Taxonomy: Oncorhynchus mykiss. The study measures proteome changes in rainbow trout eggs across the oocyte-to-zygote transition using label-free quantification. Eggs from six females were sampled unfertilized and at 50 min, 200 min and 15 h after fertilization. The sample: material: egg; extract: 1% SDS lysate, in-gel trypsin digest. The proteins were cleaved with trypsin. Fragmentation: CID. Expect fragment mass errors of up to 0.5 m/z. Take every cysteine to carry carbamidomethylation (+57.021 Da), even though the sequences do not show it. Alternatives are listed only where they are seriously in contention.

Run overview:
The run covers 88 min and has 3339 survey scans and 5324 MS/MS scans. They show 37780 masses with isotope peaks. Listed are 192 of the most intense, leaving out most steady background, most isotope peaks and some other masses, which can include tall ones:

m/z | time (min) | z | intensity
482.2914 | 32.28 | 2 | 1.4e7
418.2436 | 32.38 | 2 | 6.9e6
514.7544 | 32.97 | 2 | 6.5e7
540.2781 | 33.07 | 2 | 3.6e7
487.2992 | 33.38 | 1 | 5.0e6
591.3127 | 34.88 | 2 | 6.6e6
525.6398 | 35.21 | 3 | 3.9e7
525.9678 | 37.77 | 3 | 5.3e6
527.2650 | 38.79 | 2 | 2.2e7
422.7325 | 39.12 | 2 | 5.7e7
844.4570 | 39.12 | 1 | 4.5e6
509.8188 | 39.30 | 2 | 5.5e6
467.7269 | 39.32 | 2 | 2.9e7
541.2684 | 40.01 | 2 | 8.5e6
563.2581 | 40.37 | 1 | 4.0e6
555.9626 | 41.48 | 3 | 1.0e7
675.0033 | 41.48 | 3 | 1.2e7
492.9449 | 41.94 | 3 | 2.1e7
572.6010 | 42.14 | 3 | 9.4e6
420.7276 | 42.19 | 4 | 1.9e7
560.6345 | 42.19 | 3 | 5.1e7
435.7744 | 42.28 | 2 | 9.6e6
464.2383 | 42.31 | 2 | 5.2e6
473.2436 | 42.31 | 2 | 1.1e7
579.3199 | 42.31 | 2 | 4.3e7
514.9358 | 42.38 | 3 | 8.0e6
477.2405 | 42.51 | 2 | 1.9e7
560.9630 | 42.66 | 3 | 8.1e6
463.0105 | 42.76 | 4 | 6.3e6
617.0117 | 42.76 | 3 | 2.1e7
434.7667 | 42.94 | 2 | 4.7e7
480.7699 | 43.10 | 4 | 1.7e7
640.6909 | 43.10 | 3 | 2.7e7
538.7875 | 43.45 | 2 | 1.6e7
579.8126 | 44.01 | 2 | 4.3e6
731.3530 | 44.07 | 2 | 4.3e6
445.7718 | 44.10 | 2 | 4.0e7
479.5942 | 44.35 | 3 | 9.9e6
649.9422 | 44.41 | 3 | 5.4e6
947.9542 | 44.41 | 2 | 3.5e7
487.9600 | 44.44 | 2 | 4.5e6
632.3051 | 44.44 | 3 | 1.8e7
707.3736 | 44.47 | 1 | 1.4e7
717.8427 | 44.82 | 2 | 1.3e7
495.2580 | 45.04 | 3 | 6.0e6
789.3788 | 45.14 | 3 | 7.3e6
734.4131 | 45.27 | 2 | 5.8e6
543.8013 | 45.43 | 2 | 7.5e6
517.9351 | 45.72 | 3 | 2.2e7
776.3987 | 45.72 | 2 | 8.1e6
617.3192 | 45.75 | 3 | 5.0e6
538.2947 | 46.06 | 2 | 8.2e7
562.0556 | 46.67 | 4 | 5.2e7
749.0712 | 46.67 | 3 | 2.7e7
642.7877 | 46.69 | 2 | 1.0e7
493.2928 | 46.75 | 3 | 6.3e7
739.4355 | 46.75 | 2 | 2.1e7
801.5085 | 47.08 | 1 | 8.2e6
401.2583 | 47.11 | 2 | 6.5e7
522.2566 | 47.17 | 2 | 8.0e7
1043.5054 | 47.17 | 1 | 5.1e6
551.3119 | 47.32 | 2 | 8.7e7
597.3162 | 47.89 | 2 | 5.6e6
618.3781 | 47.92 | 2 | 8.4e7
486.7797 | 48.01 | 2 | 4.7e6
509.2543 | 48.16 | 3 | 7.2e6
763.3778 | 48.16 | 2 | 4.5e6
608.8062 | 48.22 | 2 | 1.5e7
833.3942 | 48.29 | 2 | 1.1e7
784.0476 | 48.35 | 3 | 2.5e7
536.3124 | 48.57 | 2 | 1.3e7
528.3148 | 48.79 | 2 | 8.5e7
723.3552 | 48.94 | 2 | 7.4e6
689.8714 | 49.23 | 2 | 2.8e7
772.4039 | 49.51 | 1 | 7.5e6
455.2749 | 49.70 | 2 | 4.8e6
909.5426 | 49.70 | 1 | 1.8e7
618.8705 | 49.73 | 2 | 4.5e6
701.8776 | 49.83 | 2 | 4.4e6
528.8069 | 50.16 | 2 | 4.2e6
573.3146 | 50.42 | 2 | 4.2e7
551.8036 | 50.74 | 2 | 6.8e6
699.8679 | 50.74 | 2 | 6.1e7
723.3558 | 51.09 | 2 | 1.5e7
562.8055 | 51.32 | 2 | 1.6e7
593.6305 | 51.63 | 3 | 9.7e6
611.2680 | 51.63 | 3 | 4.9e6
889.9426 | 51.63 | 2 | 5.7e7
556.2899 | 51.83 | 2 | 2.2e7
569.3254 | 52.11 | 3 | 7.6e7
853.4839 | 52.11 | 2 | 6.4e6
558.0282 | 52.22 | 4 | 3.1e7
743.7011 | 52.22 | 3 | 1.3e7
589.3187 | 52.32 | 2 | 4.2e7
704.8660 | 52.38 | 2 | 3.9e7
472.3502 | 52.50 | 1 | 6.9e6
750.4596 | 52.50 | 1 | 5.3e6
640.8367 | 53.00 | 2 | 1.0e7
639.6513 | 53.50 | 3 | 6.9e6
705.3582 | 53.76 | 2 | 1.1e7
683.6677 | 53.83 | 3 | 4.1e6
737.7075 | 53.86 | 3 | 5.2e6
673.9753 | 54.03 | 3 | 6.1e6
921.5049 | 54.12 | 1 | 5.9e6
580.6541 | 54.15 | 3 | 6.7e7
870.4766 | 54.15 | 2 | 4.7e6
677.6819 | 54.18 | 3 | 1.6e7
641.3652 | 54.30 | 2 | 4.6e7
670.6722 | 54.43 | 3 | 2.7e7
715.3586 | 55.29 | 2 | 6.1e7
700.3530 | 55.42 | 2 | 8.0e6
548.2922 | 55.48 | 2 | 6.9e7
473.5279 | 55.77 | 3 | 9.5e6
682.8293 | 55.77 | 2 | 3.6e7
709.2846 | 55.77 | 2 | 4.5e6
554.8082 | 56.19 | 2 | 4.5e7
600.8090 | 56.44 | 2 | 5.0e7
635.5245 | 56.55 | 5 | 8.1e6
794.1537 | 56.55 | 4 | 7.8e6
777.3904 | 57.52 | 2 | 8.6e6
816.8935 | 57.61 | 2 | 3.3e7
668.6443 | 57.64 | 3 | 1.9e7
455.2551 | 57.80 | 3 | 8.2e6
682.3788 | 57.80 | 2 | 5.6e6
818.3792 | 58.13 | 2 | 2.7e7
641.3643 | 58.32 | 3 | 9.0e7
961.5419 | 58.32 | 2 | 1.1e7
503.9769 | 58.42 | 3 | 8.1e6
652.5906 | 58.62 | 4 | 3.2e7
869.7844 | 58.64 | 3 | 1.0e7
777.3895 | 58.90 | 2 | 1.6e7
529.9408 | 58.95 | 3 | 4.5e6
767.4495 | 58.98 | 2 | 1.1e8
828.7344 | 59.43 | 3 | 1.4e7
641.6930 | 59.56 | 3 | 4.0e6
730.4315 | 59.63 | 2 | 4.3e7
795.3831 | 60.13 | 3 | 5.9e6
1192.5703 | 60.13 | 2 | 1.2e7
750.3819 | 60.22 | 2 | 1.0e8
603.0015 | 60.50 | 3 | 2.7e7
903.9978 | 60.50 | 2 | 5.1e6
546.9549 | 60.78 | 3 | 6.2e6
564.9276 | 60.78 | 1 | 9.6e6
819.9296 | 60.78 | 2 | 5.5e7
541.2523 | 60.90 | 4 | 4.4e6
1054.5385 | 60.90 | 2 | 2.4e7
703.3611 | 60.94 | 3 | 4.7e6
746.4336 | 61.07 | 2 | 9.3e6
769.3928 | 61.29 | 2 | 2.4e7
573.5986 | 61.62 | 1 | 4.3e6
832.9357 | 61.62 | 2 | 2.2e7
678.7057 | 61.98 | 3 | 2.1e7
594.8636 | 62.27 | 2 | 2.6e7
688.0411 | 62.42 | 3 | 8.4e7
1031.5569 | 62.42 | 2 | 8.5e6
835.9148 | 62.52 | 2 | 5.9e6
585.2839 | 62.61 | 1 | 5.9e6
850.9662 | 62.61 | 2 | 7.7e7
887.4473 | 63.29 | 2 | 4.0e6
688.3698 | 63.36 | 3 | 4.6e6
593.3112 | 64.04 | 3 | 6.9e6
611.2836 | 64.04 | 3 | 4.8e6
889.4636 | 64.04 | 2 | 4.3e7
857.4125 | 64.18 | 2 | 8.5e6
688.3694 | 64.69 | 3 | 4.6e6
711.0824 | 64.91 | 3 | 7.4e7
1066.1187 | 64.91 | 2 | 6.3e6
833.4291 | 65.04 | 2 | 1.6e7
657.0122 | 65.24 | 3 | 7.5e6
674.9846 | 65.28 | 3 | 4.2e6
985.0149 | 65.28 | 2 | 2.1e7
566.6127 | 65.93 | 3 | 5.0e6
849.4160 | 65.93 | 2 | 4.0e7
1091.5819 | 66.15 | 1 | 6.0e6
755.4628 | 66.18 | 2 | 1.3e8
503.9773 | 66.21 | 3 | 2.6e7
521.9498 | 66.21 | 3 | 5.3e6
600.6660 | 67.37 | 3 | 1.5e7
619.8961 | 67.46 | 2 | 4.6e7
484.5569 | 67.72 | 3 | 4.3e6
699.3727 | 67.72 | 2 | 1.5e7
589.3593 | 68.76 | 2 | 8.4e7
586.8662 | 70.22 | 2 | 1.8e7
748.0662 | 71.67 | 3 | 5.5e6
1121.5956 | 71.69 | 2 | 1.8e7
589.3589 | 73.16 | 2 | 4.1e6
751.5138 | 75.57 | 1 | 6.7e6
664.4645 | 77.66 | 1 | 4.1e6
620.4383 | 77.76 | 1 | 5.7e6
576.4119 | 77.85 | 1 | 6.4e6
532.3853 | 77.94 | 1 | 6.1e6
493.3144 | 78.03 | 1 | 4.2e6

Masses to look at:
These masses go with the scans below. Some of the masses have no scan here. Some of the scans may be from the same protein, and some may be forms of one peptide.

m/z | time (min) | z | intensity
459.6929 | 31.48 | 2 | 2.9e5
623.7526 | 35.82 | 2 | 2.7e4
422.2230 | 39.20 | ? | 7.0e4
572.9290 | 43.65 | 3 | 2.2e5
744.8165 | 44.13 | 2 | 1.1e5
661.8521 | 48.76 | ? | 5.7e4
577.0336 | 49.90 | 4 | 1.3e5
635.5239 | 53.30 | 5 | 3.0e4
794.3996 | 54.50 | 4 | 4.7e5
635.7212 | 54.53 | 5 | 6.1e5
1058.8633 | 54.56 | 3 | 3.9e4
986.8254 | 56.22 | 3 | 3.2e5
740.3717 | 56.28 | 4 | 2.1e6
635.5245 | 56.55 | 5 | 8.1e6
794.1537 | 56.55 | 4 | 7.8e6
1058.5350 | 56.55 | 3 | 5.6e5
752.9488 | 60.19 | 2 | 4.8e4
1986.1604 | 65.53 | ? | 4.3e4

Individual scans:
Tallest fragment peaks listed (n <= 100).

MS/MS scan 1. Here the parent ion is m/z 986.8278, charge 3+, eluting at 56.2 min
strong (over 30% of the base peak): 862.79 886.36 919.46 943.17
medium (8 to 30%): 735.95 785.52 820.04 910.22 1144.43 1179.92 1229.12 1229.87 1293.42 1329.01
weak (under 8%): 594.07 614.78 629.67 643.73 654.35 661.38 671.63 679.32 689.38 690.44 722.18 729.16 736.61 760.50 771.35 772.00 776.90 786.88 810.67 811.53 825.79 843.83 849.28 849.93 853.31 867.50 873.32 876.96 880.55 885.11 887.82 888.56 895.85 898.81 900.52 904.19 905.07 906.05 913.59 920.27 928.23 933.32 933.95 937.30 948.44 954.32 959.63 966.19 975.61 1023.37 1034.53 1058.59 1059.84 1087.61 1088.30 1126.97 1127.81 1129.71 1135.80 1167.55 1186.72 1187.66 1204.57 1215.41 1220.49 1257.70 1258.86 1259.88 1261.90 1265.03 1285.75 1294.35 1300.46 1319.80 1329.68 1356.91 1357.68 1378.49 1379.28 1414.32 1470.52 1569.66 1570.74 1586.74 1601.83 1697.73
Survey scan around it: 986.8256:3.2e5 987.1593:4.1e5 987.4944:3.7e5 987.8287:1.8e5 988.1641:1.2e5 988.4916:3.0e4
Match: YCVEHPNCPAELVKPIHELAVQAVAN (confident, 99%)
Protein: Vitellogenin (vtg1, Q92093)
Fragment matches: {"886.36": "b23+++", "919.46": "b24+++", "943.17": "b25+++", "862.79": "b22+++", "1229.12": "b21++", "1293.42": "b22++", "785.52": "y8 or b13++", "1179.92": "b20++", "735.95": "b12++ or y14-H2O++", "1144.43": "b19++", "1329.01": "b23++", "820.04": "b21+++", "679.32": "b11++", "689.38": "b5", "1569.66": "b13", "1357.68": "b11", "1570.74": "b13 iso1", "690.44": "b5 iso1"}

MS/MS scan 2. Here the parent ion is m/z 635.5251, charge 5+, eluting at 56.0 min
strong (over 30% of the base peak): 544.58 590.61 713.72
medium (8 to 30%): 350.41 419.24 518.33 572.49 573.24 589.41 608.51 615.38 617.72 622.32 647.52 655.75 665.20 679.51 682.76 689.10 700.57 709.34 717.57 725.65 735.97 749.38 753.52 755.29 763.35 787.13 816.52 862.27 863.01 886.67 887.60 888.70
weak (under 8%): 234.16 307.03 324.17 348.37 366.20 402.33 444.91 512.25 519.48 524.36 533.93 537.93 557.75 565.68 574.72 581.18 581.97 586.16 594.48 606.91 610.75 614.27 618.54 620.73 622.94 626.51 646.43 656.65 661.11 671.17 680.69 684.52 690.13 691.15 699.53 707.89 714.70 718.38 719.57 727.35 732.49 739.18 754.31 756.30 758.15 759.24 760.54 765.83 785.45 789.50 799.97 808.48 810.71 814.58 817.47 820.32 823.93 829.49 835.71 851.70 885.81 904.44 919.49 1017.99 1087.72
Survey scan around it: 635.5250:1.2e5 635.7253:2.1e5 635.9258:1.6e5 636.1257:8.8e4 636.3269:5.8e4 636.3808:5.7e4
Match: YCVEHPNCPAELVKPIHELAVQAVANSK (confident, 99%)
Protein: Vitellogenin (vtg1, Q92093)
Fragment matches: {"589.41": "y6", "679.51": "b11++", "717.57": "y7", "518.33": "y5", "419.24": "y4", "735.97": "b12++", "763.35": "b19+++", "816.52": "y8", "725.65": "b18+++", "718.38": "y7 iso1", "324.17": "b2", "519.48": "y5 iso1", "817.47": "y8 iso1", "234.16": "y2"}

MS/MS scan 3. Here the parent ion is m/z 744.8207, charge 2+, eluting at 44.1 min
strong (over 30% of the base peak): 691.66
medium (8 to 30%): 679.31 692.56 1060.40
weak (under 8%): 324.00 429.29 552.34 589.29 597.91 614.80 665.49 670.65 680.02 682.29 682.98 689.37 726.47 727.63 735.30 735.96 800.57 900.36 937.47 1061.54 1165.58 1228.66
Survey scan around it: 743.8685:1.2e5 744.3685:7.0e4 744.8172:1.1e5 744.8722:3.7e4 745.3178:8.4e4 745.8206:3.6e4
Match: YCVEHPNCPAEL (confident, 99%)
Protein: Vitellogenin (vtg1, Q92093)
Fragment matches: {"679.31": "b11++", "1060.40": "b8", "735.96": "precursor-H2O++", "1228.66": "b10", "689.37": "b5", "800.57": "y7", "937.47": "y8", "1165.58": "y10", "429.29": "y4", "900.36": "b7", "552.34": "b4", "1061.54": "b8 iso1", "589.29": "y5"}

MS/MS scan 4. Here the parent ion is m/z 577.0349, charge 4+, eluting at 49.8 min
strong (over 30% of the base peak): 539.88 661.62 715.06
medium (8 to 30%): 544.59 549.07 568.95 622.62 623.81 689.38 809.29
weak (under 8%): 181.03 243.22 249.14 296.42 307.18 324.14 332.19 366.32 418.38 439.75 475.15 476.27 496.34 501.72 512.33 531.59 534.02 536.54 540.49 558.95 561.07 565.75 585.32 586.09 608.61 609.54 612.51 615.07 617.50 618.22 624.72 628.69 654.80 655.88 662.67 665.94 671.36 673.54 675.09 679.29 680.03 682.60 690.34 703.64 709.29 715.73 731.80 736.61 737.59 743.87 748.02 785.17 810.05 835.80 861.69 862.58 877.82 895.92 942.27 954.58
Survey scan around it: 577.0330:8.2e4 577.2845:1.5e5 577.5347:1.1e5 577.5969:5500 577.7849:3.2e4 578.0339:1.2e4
Match: YCVEHPNCPAELVKPIHEL (confident, 99%)
Protein: Vitellogenin (vtg1, Q92093)
Fragment matches: {"661.62": "y17+++", "715.06": "y18+++", "622.62": "y16-H2O+++", "689.38": "b5", "809.29": "y14++", "324.14": "b2", "608.61": "y5", "679.29": "b11++", "736.61": "y6", "703.64": "y12++", "690.34": "b5 iso1", "942.27": "y16++", "243.22": "y2-H2O", "671.36": "b5-H2O", "609.54": "y5 iso1", "737.59": "y6 iso1"}

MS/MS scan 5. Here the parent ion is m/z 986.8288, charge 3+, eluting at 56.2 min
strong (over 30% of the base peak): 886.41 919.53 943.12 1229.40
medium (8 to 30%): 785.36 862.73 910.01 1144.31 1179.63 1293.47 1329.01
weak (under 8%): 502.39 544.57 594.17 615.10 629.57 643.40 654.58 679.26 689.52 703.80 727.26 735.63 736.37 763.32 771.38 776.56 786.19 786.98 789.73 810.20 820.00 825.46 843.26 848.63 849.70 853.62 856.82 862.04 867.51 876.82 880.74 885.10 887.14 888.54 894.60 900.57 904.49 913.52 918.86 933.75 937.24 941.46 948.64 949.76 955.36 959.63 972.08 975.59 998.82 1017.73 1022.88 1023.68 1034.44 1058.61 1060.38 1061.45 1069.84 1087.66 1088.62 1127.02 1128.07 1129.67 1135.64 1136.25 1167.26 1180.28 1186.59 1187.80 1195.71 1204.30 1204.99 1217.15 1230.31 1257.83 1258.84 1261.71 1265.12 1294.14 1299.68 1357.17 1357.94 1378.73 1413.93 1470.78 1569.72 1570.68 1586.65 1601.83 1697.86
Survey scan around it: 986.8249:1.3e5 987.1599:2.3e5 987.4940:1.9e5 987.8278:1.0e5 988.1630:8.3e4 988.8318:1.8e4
The same precursor as scan 1 and at about the same time. Shared peaks include scan 1's b20++, b21++, b22++, b22+++, b23++, b23+++, b24+++ and b25+++.
Match: YCVEHPNCPAELVKPIHELAVQAVAN (confident, 99%)
Protein: Vitellogenin (vtg1, Q92093)
Fragment matches: {"886.41": "b23+++", "943.12": "b25+++", "919.53": "b24+++", "1229.40": "b21++", "862.73": "b22+++", "785.36": "y8 or b13++", "1293.47": "b22++", "1329.01": "b23++", "1144.31": "b19++", "1179.63": "b20++", "679.26": "b11++", "849.70": "b14++", "1569.72": "b13", "1413.93": "b25++", "1034.44": "y10-NH3", "1204.30": "y22++", "1570.68": "b13 iso1"}

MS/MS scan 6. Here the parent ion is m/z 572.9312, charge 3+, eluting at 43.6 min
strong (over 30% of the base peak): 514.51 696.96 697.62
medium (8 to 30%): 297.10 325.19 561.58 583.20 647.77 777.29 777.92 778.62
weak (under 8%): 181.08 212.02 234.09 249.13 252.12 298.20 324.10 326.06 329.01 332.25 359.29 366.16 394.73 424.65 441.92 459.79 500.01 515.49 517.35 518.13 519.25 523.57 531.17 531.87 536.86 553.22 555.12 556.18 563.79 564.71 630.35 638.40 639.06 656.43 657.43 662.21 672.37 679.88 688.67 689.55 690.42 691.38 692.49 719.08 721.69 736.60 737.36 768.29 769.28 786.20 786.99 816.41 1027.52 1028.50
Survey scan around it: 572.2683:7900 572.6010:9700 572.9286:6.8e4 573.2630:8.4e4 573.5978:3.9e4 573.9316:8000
Match: YCVEHPN[+0.9840]CPAELVK (likely, 75%) / anything else (unlikely, 25%)
Protein: Vitellogenin (vtg1, Q92093), if the peptide is right
Fragment matches: {"696.96": "y12++", "514.51": "y9++", "647.77": "y11++", "583.20": "y10++", "656.43": "y6", "638.40": "y6-H2O", "531.17": "b8++", "679.88": "b11++", "816.41": "y7", "657.43": "y6 iso1", "324.10": "b2"}

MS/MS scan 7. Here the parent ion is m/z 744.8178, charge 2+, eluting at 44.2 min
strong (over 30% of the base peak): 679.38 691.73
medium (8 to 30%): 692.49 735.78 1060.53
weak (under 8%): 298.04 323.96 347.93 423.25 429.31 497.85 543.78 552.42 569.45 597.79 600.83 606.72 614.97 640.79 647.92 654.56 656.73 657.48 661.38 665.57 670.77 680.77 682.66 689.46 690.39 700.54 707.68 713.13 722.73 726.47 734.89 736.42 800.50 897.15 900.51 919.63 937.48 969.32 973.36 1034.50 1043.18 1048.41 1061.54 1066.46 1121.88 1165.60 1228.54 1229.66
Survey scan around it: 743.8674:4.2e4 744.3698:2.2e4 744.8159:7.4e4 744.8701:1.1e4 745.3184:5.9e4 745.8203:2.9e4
The same precursor as scan 3 and at about the same time. The peaks in common include scan 3's b5, b8, b10, b11++, y4, y7, y8 and y10.
Match: YCVEHPNCPAEL (confident, 99%)
Protein: Vitellogenin (vtg1, Q92093)
Fragment matches: {"679.38": "b11++", "1060.53": "b8", "735.78": "precursor-H2O++", "1228.54": "b10", "429.31": "y4", "1165.60": "y10", "689.46": "b5", "800.50": "y7", "552.42": "b4", "937.48": "y8", "1061.54": "b8 iso1", "1066.46": "y9", "690.39": "b5 iso1", "1229.66": "b10 iso1"}

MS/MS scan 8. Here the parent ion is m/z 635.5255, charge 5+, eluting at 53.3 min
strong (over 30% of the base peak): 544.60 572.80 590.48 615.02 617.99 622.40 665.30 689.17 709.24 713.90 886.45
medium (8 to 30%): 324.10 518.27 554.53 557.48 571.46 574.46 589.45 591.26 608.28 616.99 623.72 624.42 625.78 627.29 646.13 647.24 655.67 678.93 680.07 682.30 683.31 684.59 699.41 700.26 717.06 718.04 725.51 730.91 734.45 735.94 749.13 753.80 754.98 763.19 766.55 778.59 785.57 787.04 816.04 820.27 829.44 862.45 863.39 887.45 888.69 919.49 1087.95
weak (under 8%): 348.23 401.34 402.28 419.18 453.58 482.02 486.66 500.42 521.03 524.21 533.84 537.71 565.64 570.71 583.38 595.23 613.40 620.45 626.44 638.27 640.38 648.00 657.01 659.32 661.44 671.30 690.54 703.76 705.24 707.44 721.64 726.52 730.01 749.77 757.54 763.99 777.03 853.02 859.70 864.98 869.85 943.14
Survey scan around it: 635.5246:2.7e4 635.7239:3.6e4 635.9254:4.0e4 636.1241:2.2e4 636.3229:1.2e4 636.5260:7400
Same precursor as scan 2, but 3 min earlier. Recurring here: that scan's b2, b12++, y4 and y5.
Match: YCVEHPNCPAELVKPIHELAVQAVANSK (confident, 98%)
Protein: Vitellogenin (vtg1, Q92093)
Fragment matches: {"615.02": "b10++", "886.45": "b23+++", "689.17": "b5", "518.27": "y5", "700.26": "y7-NH3", "735.94": "b12++", "324.10": "b2", "348.23": "y3", "419.18": "y4"}

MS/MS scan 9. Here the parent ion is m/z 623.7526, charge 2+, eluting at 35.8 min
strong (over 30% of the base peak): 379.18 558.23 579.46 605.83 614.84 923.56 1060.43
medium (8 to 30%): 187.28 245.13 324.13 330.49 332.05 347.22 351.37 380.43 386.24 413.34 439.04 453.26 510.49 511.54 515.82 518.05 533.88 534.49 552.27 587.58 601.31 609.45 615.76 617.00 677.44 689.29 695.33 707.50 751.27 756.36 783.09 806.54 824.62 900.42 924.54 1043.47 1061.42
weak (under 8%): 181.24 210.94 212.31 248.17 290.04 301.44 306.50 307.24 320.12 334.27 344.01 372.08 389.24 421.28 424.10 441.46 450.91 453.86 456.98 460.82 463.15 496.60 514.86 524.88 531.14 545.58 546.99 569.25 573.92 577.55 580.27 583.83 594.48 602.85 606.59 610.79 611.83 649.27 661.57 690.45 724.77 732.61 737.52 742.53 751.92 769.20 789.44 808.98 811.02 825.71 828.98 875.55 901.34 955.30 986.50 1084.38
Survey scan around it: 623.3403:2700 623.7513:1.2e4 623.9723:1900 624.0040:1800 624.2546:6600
Compared with scan 7, the neutral mass is about 242.13 Da lighter. The peaks in common include scan 7's b4, b5 and b8. Moved by the same mass: scan 7's y4 to 187.28 (y2 here), y7 to 558.23 (y5 here), y8 to 695.33 (y6 here), y10 to 923.56 (y8 here).
Match: YCVEHPNCPA (confident, 99%)
Protein: Vitellogenin (vtg1, Q92093)
Fragment matches: {"1060.43": "b8", "579.46": "b9++", "923.56": "y8", "558.23": "y5", "614.84": "precursor-H2O++", "552.27": "b4", "187.28": "y2", "689.29": "b5", "900.42": "b7", "1061.42": "b8 iso1", "347.22": "y3", "324.13": "b2", "1043.47": "b8-NH3", "924.54": "y8 iso1", "695.33": "y6", "690.45": "b5 iso1", "901.34": "b7 iso1"}

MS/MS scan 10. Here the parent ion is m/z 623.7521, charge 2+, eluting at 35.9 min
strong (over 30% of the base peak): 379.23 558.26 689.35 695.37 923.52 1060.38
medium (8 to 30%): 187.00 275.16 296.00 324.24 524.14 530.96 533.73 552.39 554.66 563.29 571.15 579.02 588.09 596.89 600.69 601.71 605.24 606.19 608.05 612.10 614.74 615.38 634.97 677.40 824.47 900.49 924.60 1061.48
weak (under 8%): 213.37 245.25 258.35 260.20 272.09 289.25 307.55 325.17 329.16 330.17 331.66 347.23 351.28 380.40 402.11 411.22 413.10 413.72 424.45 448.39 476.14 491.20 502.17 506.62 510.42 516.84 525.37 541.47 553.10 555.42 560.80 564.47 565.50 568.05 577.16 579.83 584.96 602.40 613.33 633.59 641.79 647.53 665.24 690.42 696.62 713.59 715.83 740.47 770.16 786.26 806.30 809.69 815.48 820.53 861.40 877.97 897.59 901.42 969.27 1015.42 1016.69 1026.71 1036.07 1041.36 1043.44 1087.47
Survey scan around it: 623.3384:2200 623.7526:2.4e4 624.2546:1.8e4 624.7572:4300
Same precursor as scan 9 and at about the same time. Recurring here: scan 9's b4, b5, b7, b8, y3, y5, y6 and y8.
Match: YCVEHPNCPA (confident, 99%)
Protein: Vitellogenin (vtg1, Q92093)
Fragment matches: {"1060.38": "b8", "689.35": "b5", "923.52": "y8", "558.26": "y5", "695.37": "y6", "614.74": "precursor-H2O++", "1061.48": "b8 iso1", "324.24": "b2", "900.49": "b7", "530.96": "b8++", "924.60": "y8 iso1", "677.40": "y6-H2O", "552.39": "b4", "824.47": "y7", "901.42": "b7 iso1", "690.42": "b5 iso1", "1043.44": "b8-NH3", "347.23": "y3"}

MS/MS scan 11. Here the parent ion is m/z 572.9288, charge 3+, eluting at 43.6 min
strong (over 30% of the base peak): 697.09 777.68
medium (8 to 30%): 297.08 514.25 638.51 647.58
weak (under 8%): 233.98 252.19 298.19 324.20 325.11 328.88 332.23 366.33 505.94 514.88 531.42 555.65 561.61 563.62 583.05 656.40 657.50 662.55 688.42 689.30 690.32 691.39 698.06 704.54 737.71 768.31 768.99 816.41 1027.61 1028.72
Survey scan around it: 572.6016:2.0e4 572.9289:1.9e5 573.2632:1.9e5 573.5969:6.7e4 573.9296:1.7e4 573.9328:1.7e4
Match: YCVEHPN[+0.9840]CPAELVK (likely, 75%) / anything else (unlikely, 25%)
Protein: Vitellogenin (vtg1, Q92093), if the peptide is right
Fragment matches: {"697.09": "y12++", "777.68": "y13++", "638.51": "y6-H2O", "647.58": "y11++", "656.40": "y6", "514.88": "y9++", "531.42": "b8++", "688.42": "y12-H2O++", "657.50": "y6 iso1"}

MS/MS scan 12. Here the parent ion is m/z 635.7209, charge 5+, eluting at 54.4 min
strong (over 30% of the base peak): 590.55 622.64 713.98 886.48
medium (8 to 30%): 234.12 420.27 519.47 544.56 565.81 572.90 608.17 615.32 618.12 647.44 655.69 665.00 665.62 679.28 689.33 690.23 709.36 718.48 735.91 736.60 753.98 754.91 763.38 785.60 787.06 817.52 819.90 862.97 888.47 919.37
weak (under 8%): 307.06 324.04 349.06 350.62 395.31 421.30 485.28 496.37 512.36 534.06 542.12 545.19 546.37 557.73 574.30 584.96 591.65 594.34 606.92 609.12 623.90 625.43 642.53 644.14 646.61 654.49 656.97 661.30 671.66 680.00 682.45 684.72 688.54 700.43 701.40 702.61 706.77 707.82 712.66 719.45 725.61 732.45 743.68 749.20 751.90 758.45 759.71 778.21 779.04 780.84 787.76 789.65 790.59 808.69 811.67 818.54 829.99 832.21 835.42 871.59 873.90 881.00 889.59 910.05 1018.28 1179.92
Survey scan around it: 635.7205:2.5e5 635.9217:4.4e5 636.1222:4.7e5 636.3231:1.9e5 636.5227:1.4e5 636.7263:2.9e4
Compared with scan 8, the neutral mass is about 0.98 Da heavier. Recurring here: scan 8's b2, b5, b12++ and b23+++.
Match: YCVEHPNCPAELVKPIHELAVQAVAN[+0.9840]SK (probable, 95%)
Protein: Vitellogenin (vtg1, Q92093)
Fragment matches: {"590.55": "y6", "886.48": "b23+++", "787.06": "b20+++", "888.47": "y9", "679.28": "b11++", "689.33": "b5", "718.48": "y7", "234.12": "y2", "763.38": "b19+++", "519.47": "y5", "919.37": "b24+++", "817.52": "y8", "420.27": "y4", "735.91": "b12++", "565.81": "y11++", "785.60": "b13++", "819.90": "b21+++", "324.04": "b2", "889.59": "y9 iso1", "591.65": "y6 iso1", "818.54": "y8 iso1", "719.45": "y7 iso1", "395.31": "a3", "421.30": "y4 iso1"}

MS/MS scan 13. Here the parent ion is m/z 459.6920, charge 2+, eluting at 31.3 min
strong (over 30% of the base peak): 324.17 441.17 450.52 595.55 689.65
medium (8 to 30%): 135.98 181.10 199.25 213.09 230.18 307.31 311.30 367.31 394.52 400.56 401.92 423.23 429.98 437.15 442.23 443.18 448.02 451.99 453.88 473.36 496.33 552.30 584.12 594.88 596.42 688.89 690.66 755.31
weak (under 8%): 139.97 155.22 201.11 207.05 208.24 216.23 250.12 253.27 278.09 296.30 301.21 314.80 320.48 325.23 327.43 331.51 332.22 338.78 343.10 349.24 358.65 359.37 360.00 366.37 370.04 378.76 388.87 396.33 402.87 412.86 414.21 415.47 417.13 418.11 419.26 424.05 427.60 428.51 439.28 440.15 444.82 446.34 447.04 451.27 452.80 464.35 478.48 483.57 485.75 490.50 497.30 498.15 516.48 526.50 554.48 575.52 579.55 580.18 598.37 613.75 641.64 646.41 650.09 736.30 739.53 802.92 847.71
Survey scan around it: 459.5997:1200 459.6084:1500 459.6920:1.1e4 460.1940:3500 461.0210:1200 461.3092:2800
Against scan 10, this peptide measures about 328.12 Da lighter. Recurring here: that scan's b2 and b4. Shifted by that mass: scan 10's y5 to 230.18 (y2 here), y6 to 367.31 (y3 here), y7 to 496.33 (y4 here), y8 to 595.55 (y5 here).
Match: YCVEHPN (probable, 95%)
Protein: Vitellogenin (vtg1, Q92093)
Fragment matches: {"595.55": "y5", "450.52": "precursor-H2O++", "324.17": "b2", "596.42": "y5 iso1", "230.18": "y2", "496.33": "y4", "423.23": "b3", "213.09": "y2-NH3", "367.31": "y3", "755.31": "y6", "552.30": "b4", "497.30": "y4 iso1", "296.30": "a2", "349.24": "y3-H2O", "424.05": "b3 iso1"}

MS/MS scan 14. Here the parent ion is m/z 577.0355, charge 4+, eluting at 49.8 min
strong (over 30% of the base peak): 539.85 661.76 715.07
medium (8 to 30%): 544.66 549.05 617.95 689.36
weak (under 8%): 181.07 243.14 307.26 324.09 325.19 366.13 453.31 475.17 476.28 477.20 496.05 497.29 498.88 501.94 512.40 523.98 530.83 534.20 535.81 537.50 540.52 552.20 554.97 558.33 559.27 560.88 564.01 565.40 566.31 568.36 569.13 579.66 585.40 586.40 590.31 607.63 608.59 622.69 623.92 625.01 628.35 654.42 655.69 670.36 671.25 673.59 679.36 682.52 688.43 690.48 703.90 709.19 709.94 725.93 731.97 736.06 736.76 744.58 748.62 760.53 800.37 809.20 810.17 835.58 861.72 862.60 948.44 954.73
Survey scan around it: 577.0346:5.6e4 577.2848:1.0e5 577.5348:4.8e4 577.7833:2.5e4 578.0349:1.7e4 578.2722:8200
Same precursor as scan 4 and at about the same time. The peaks in common include that scan's b2, b5, b11++, y14++, y17+++ and y18+++.
Match: YCVEHPNCPAELVKPIHEL (confident, 99%)
Protein: Vitellogenin (vtg1, Q92093)
Fragment matches: {"661.76": "y17+++", "715.07": "y18+++", "689.36": "b5", "324.09": "b2", "679.36": "b11++", "809.20": "y14++", "671.25": "b5-H2O", "736.06": "b12++", "690.48": "b5 iso1", "243.14": "y2-H2O"}

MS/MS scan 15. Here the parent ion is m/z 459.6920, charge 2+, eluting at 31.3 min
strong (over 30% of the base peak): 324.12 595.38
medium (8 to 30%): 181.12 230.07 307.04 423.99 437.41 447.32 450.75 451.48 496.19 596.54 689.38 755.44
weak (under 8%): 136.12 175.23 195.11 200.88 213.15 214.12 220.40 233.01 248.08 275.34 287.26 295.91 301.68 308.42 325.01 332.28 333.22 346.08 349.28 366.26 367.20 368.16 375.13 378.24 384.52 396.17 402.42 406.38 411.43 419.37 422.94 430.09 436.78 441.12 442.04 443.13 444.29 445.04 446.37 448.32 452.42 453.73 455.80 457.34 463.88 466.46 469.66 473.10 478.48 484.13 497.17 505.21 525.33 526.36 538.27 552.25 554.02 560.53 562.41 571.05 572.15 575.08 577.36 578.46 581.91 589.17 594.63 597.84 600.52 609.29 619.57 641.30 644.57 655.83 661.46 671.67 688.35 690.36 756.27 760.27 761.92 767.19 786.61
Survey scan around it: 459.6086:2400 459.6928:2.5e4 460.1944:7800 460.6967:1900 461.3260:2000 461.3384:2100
Same precursor as scan 13 and at about the same time. Recurring here: scan 13's b2, b4, y2, y3, y4, y5 and y6.
Match: YCVEHPN (confident, 99%)
Protein: Vitellogenin (vtg1, Q92093)
Fragment matches: {"595.38": "y5", "324.12": "b2", "496.19": "y4", "689.38": "b5", "596.54": "y5 iso1", "230.07": "y2", "450.75": "precursor-H2O++", "755.44": "y6", "367.20": "y3", "690.36": "b5 iso1", "552.25": "b4", "213.15": "y2-NH3", "497.17": "y4 iso1", "756.27": "y6 iso1", "368.16": "y3 iso1"}

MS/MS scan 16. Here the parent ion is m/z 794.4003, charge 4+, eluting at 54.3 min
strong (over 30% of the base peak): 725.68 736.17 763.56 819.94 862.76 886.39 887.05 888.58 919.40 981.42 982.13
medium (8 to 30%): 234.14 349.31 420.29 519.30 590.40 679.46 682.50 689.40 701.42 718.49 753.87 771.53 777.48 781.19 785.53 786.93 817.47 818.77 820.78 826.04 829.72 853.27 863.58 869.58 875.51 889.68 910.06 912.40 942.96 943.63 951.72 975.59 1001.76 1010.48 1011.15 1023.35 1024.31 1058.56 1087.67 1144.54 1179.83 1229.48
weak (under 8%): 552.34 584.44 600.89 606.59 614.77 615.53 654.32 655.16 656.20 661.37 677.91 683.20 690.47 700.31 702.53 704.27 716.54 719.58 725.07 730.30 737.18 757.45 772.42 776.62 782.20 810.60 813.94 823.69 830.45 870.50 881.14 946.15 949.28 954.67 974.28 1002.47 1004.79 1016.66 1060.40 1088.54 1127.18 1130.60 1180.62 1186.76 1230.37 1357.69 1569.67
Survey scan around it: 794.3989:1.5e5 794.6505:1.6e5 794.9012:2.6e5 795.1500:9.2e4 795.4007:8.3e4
Same neutral mass as scan 12, at another charge and at about the same time. Recurring here: scan 12's b24+++, y2, y4, y5, y6, y7, y8 and y9.
Match: YCVEHPNCPAELVKPIHELAVQAVAN[+0.9840]SK (probable, 95%)
Protein: Vitellogenin (vtg1, Q92093)
Fragment matches: {"981.42": "b26+++", "886.39": "b23+++", "862.76": "b22+++", "725.68": "b18+++", "919.40": "b24+++", "736.17": "b12++", "888.58": "y9", "819.94": "b21+++", "718.49": "y7", "942.96": "b25+++", "1229.48": "b21++", "817.47": "y8", "1023.35": "b17++", "785.53": "b13++", "590.40": "y6", "679.46": "b11++", "875.51": "y24+++", "829.72": "y23+++", "1010.48": "b27+++", "349.31": "y3", "701.42": "y7-NH3", "689.40": "b5", "853.27": "y16++", "889.68": "y9 iso1", "1144.54": "b19++", "420.29": "y4", "1179.83": "b20++", "1001.76": "y10", "234.14": "y2", "1087.67": "b18++", "786.93": "b20+++", "519.30": "y5", "1058.56": "y20++", "1060.40": "b8", "719.58": "y7 iso1", "974.28": "y18++", "1130.60": "y11", "661.37": "a5", "954.67": "b16++", "690.47": "b5 iso1", "1569.67": "b13", "702.53": "y7-NH3 iso1", "552.34": "b4", "1357.69": "b11"}

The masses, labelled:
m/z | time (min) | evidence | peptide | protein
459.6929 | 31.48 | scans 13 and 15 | YCVEHPN | vtg1
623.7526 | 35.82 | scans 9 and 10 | YCVEHPNCPA | vtg1
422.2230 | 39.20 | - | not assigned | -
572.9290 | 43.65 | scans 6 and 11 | YCVEHPN[+0.9840]CPAELVK (uncertain) | vtg1, if the peptide is right
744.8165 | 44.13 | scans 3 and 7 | YCVEHPNCPAEL | vtg1
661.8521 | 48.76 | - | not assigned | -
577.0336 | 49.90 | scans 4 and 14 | YCVEHPNCPAELVKPIHEL | vtg1
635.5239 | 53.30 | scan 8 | YCVEHPNCPAELVKPIHELAVQAVANSK | vtg1
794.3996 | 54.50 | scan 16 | YCVEHPNCPAELVKPIHELAVQAVAN[+0.9840]SK | vtg1
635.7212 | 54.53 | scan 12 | YCVEHPNCPAELVKPIHELAVQAVAN[+0.9840]SK | vtg1
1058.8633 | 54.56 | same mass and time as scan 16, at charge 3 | YCVEHPNCPAELVKPIHELAVQAVAN[+0.9840]SK | vtg1
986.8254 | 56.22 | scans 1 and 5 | YCVEHPNCPAELVKPIHELAVQAVAN | vtg1
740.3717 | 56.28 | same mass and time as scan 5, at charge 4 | YCVEHPNCPAELVKPIHELAVQAVAN | vtg1
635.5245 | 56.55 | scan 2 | YCVEHPNCPAELVKPIHELAVQAVANSK | vtg1
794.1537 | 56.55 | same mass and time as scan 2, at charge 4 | YCVEHPNCPAELVKPIHELAVQAVANSK | vtg1
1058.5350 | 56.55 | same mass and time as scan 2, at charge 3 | YCVEHPNCPAELVKPIHELAVQAVANSK | vtg1
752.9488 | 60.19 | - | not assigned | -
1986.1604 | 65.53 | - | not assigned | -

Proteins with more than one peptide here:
- Scans 1, 2, 3, 4, 5, 7, 8, 9, 10, 12, 13, 14, 15 and 16: 6 peptides of Vitellogenin (vtg1, Q92093). These scans cover residues 446-473 of its 1659 residues. Scans 6 and 11 may belong here too.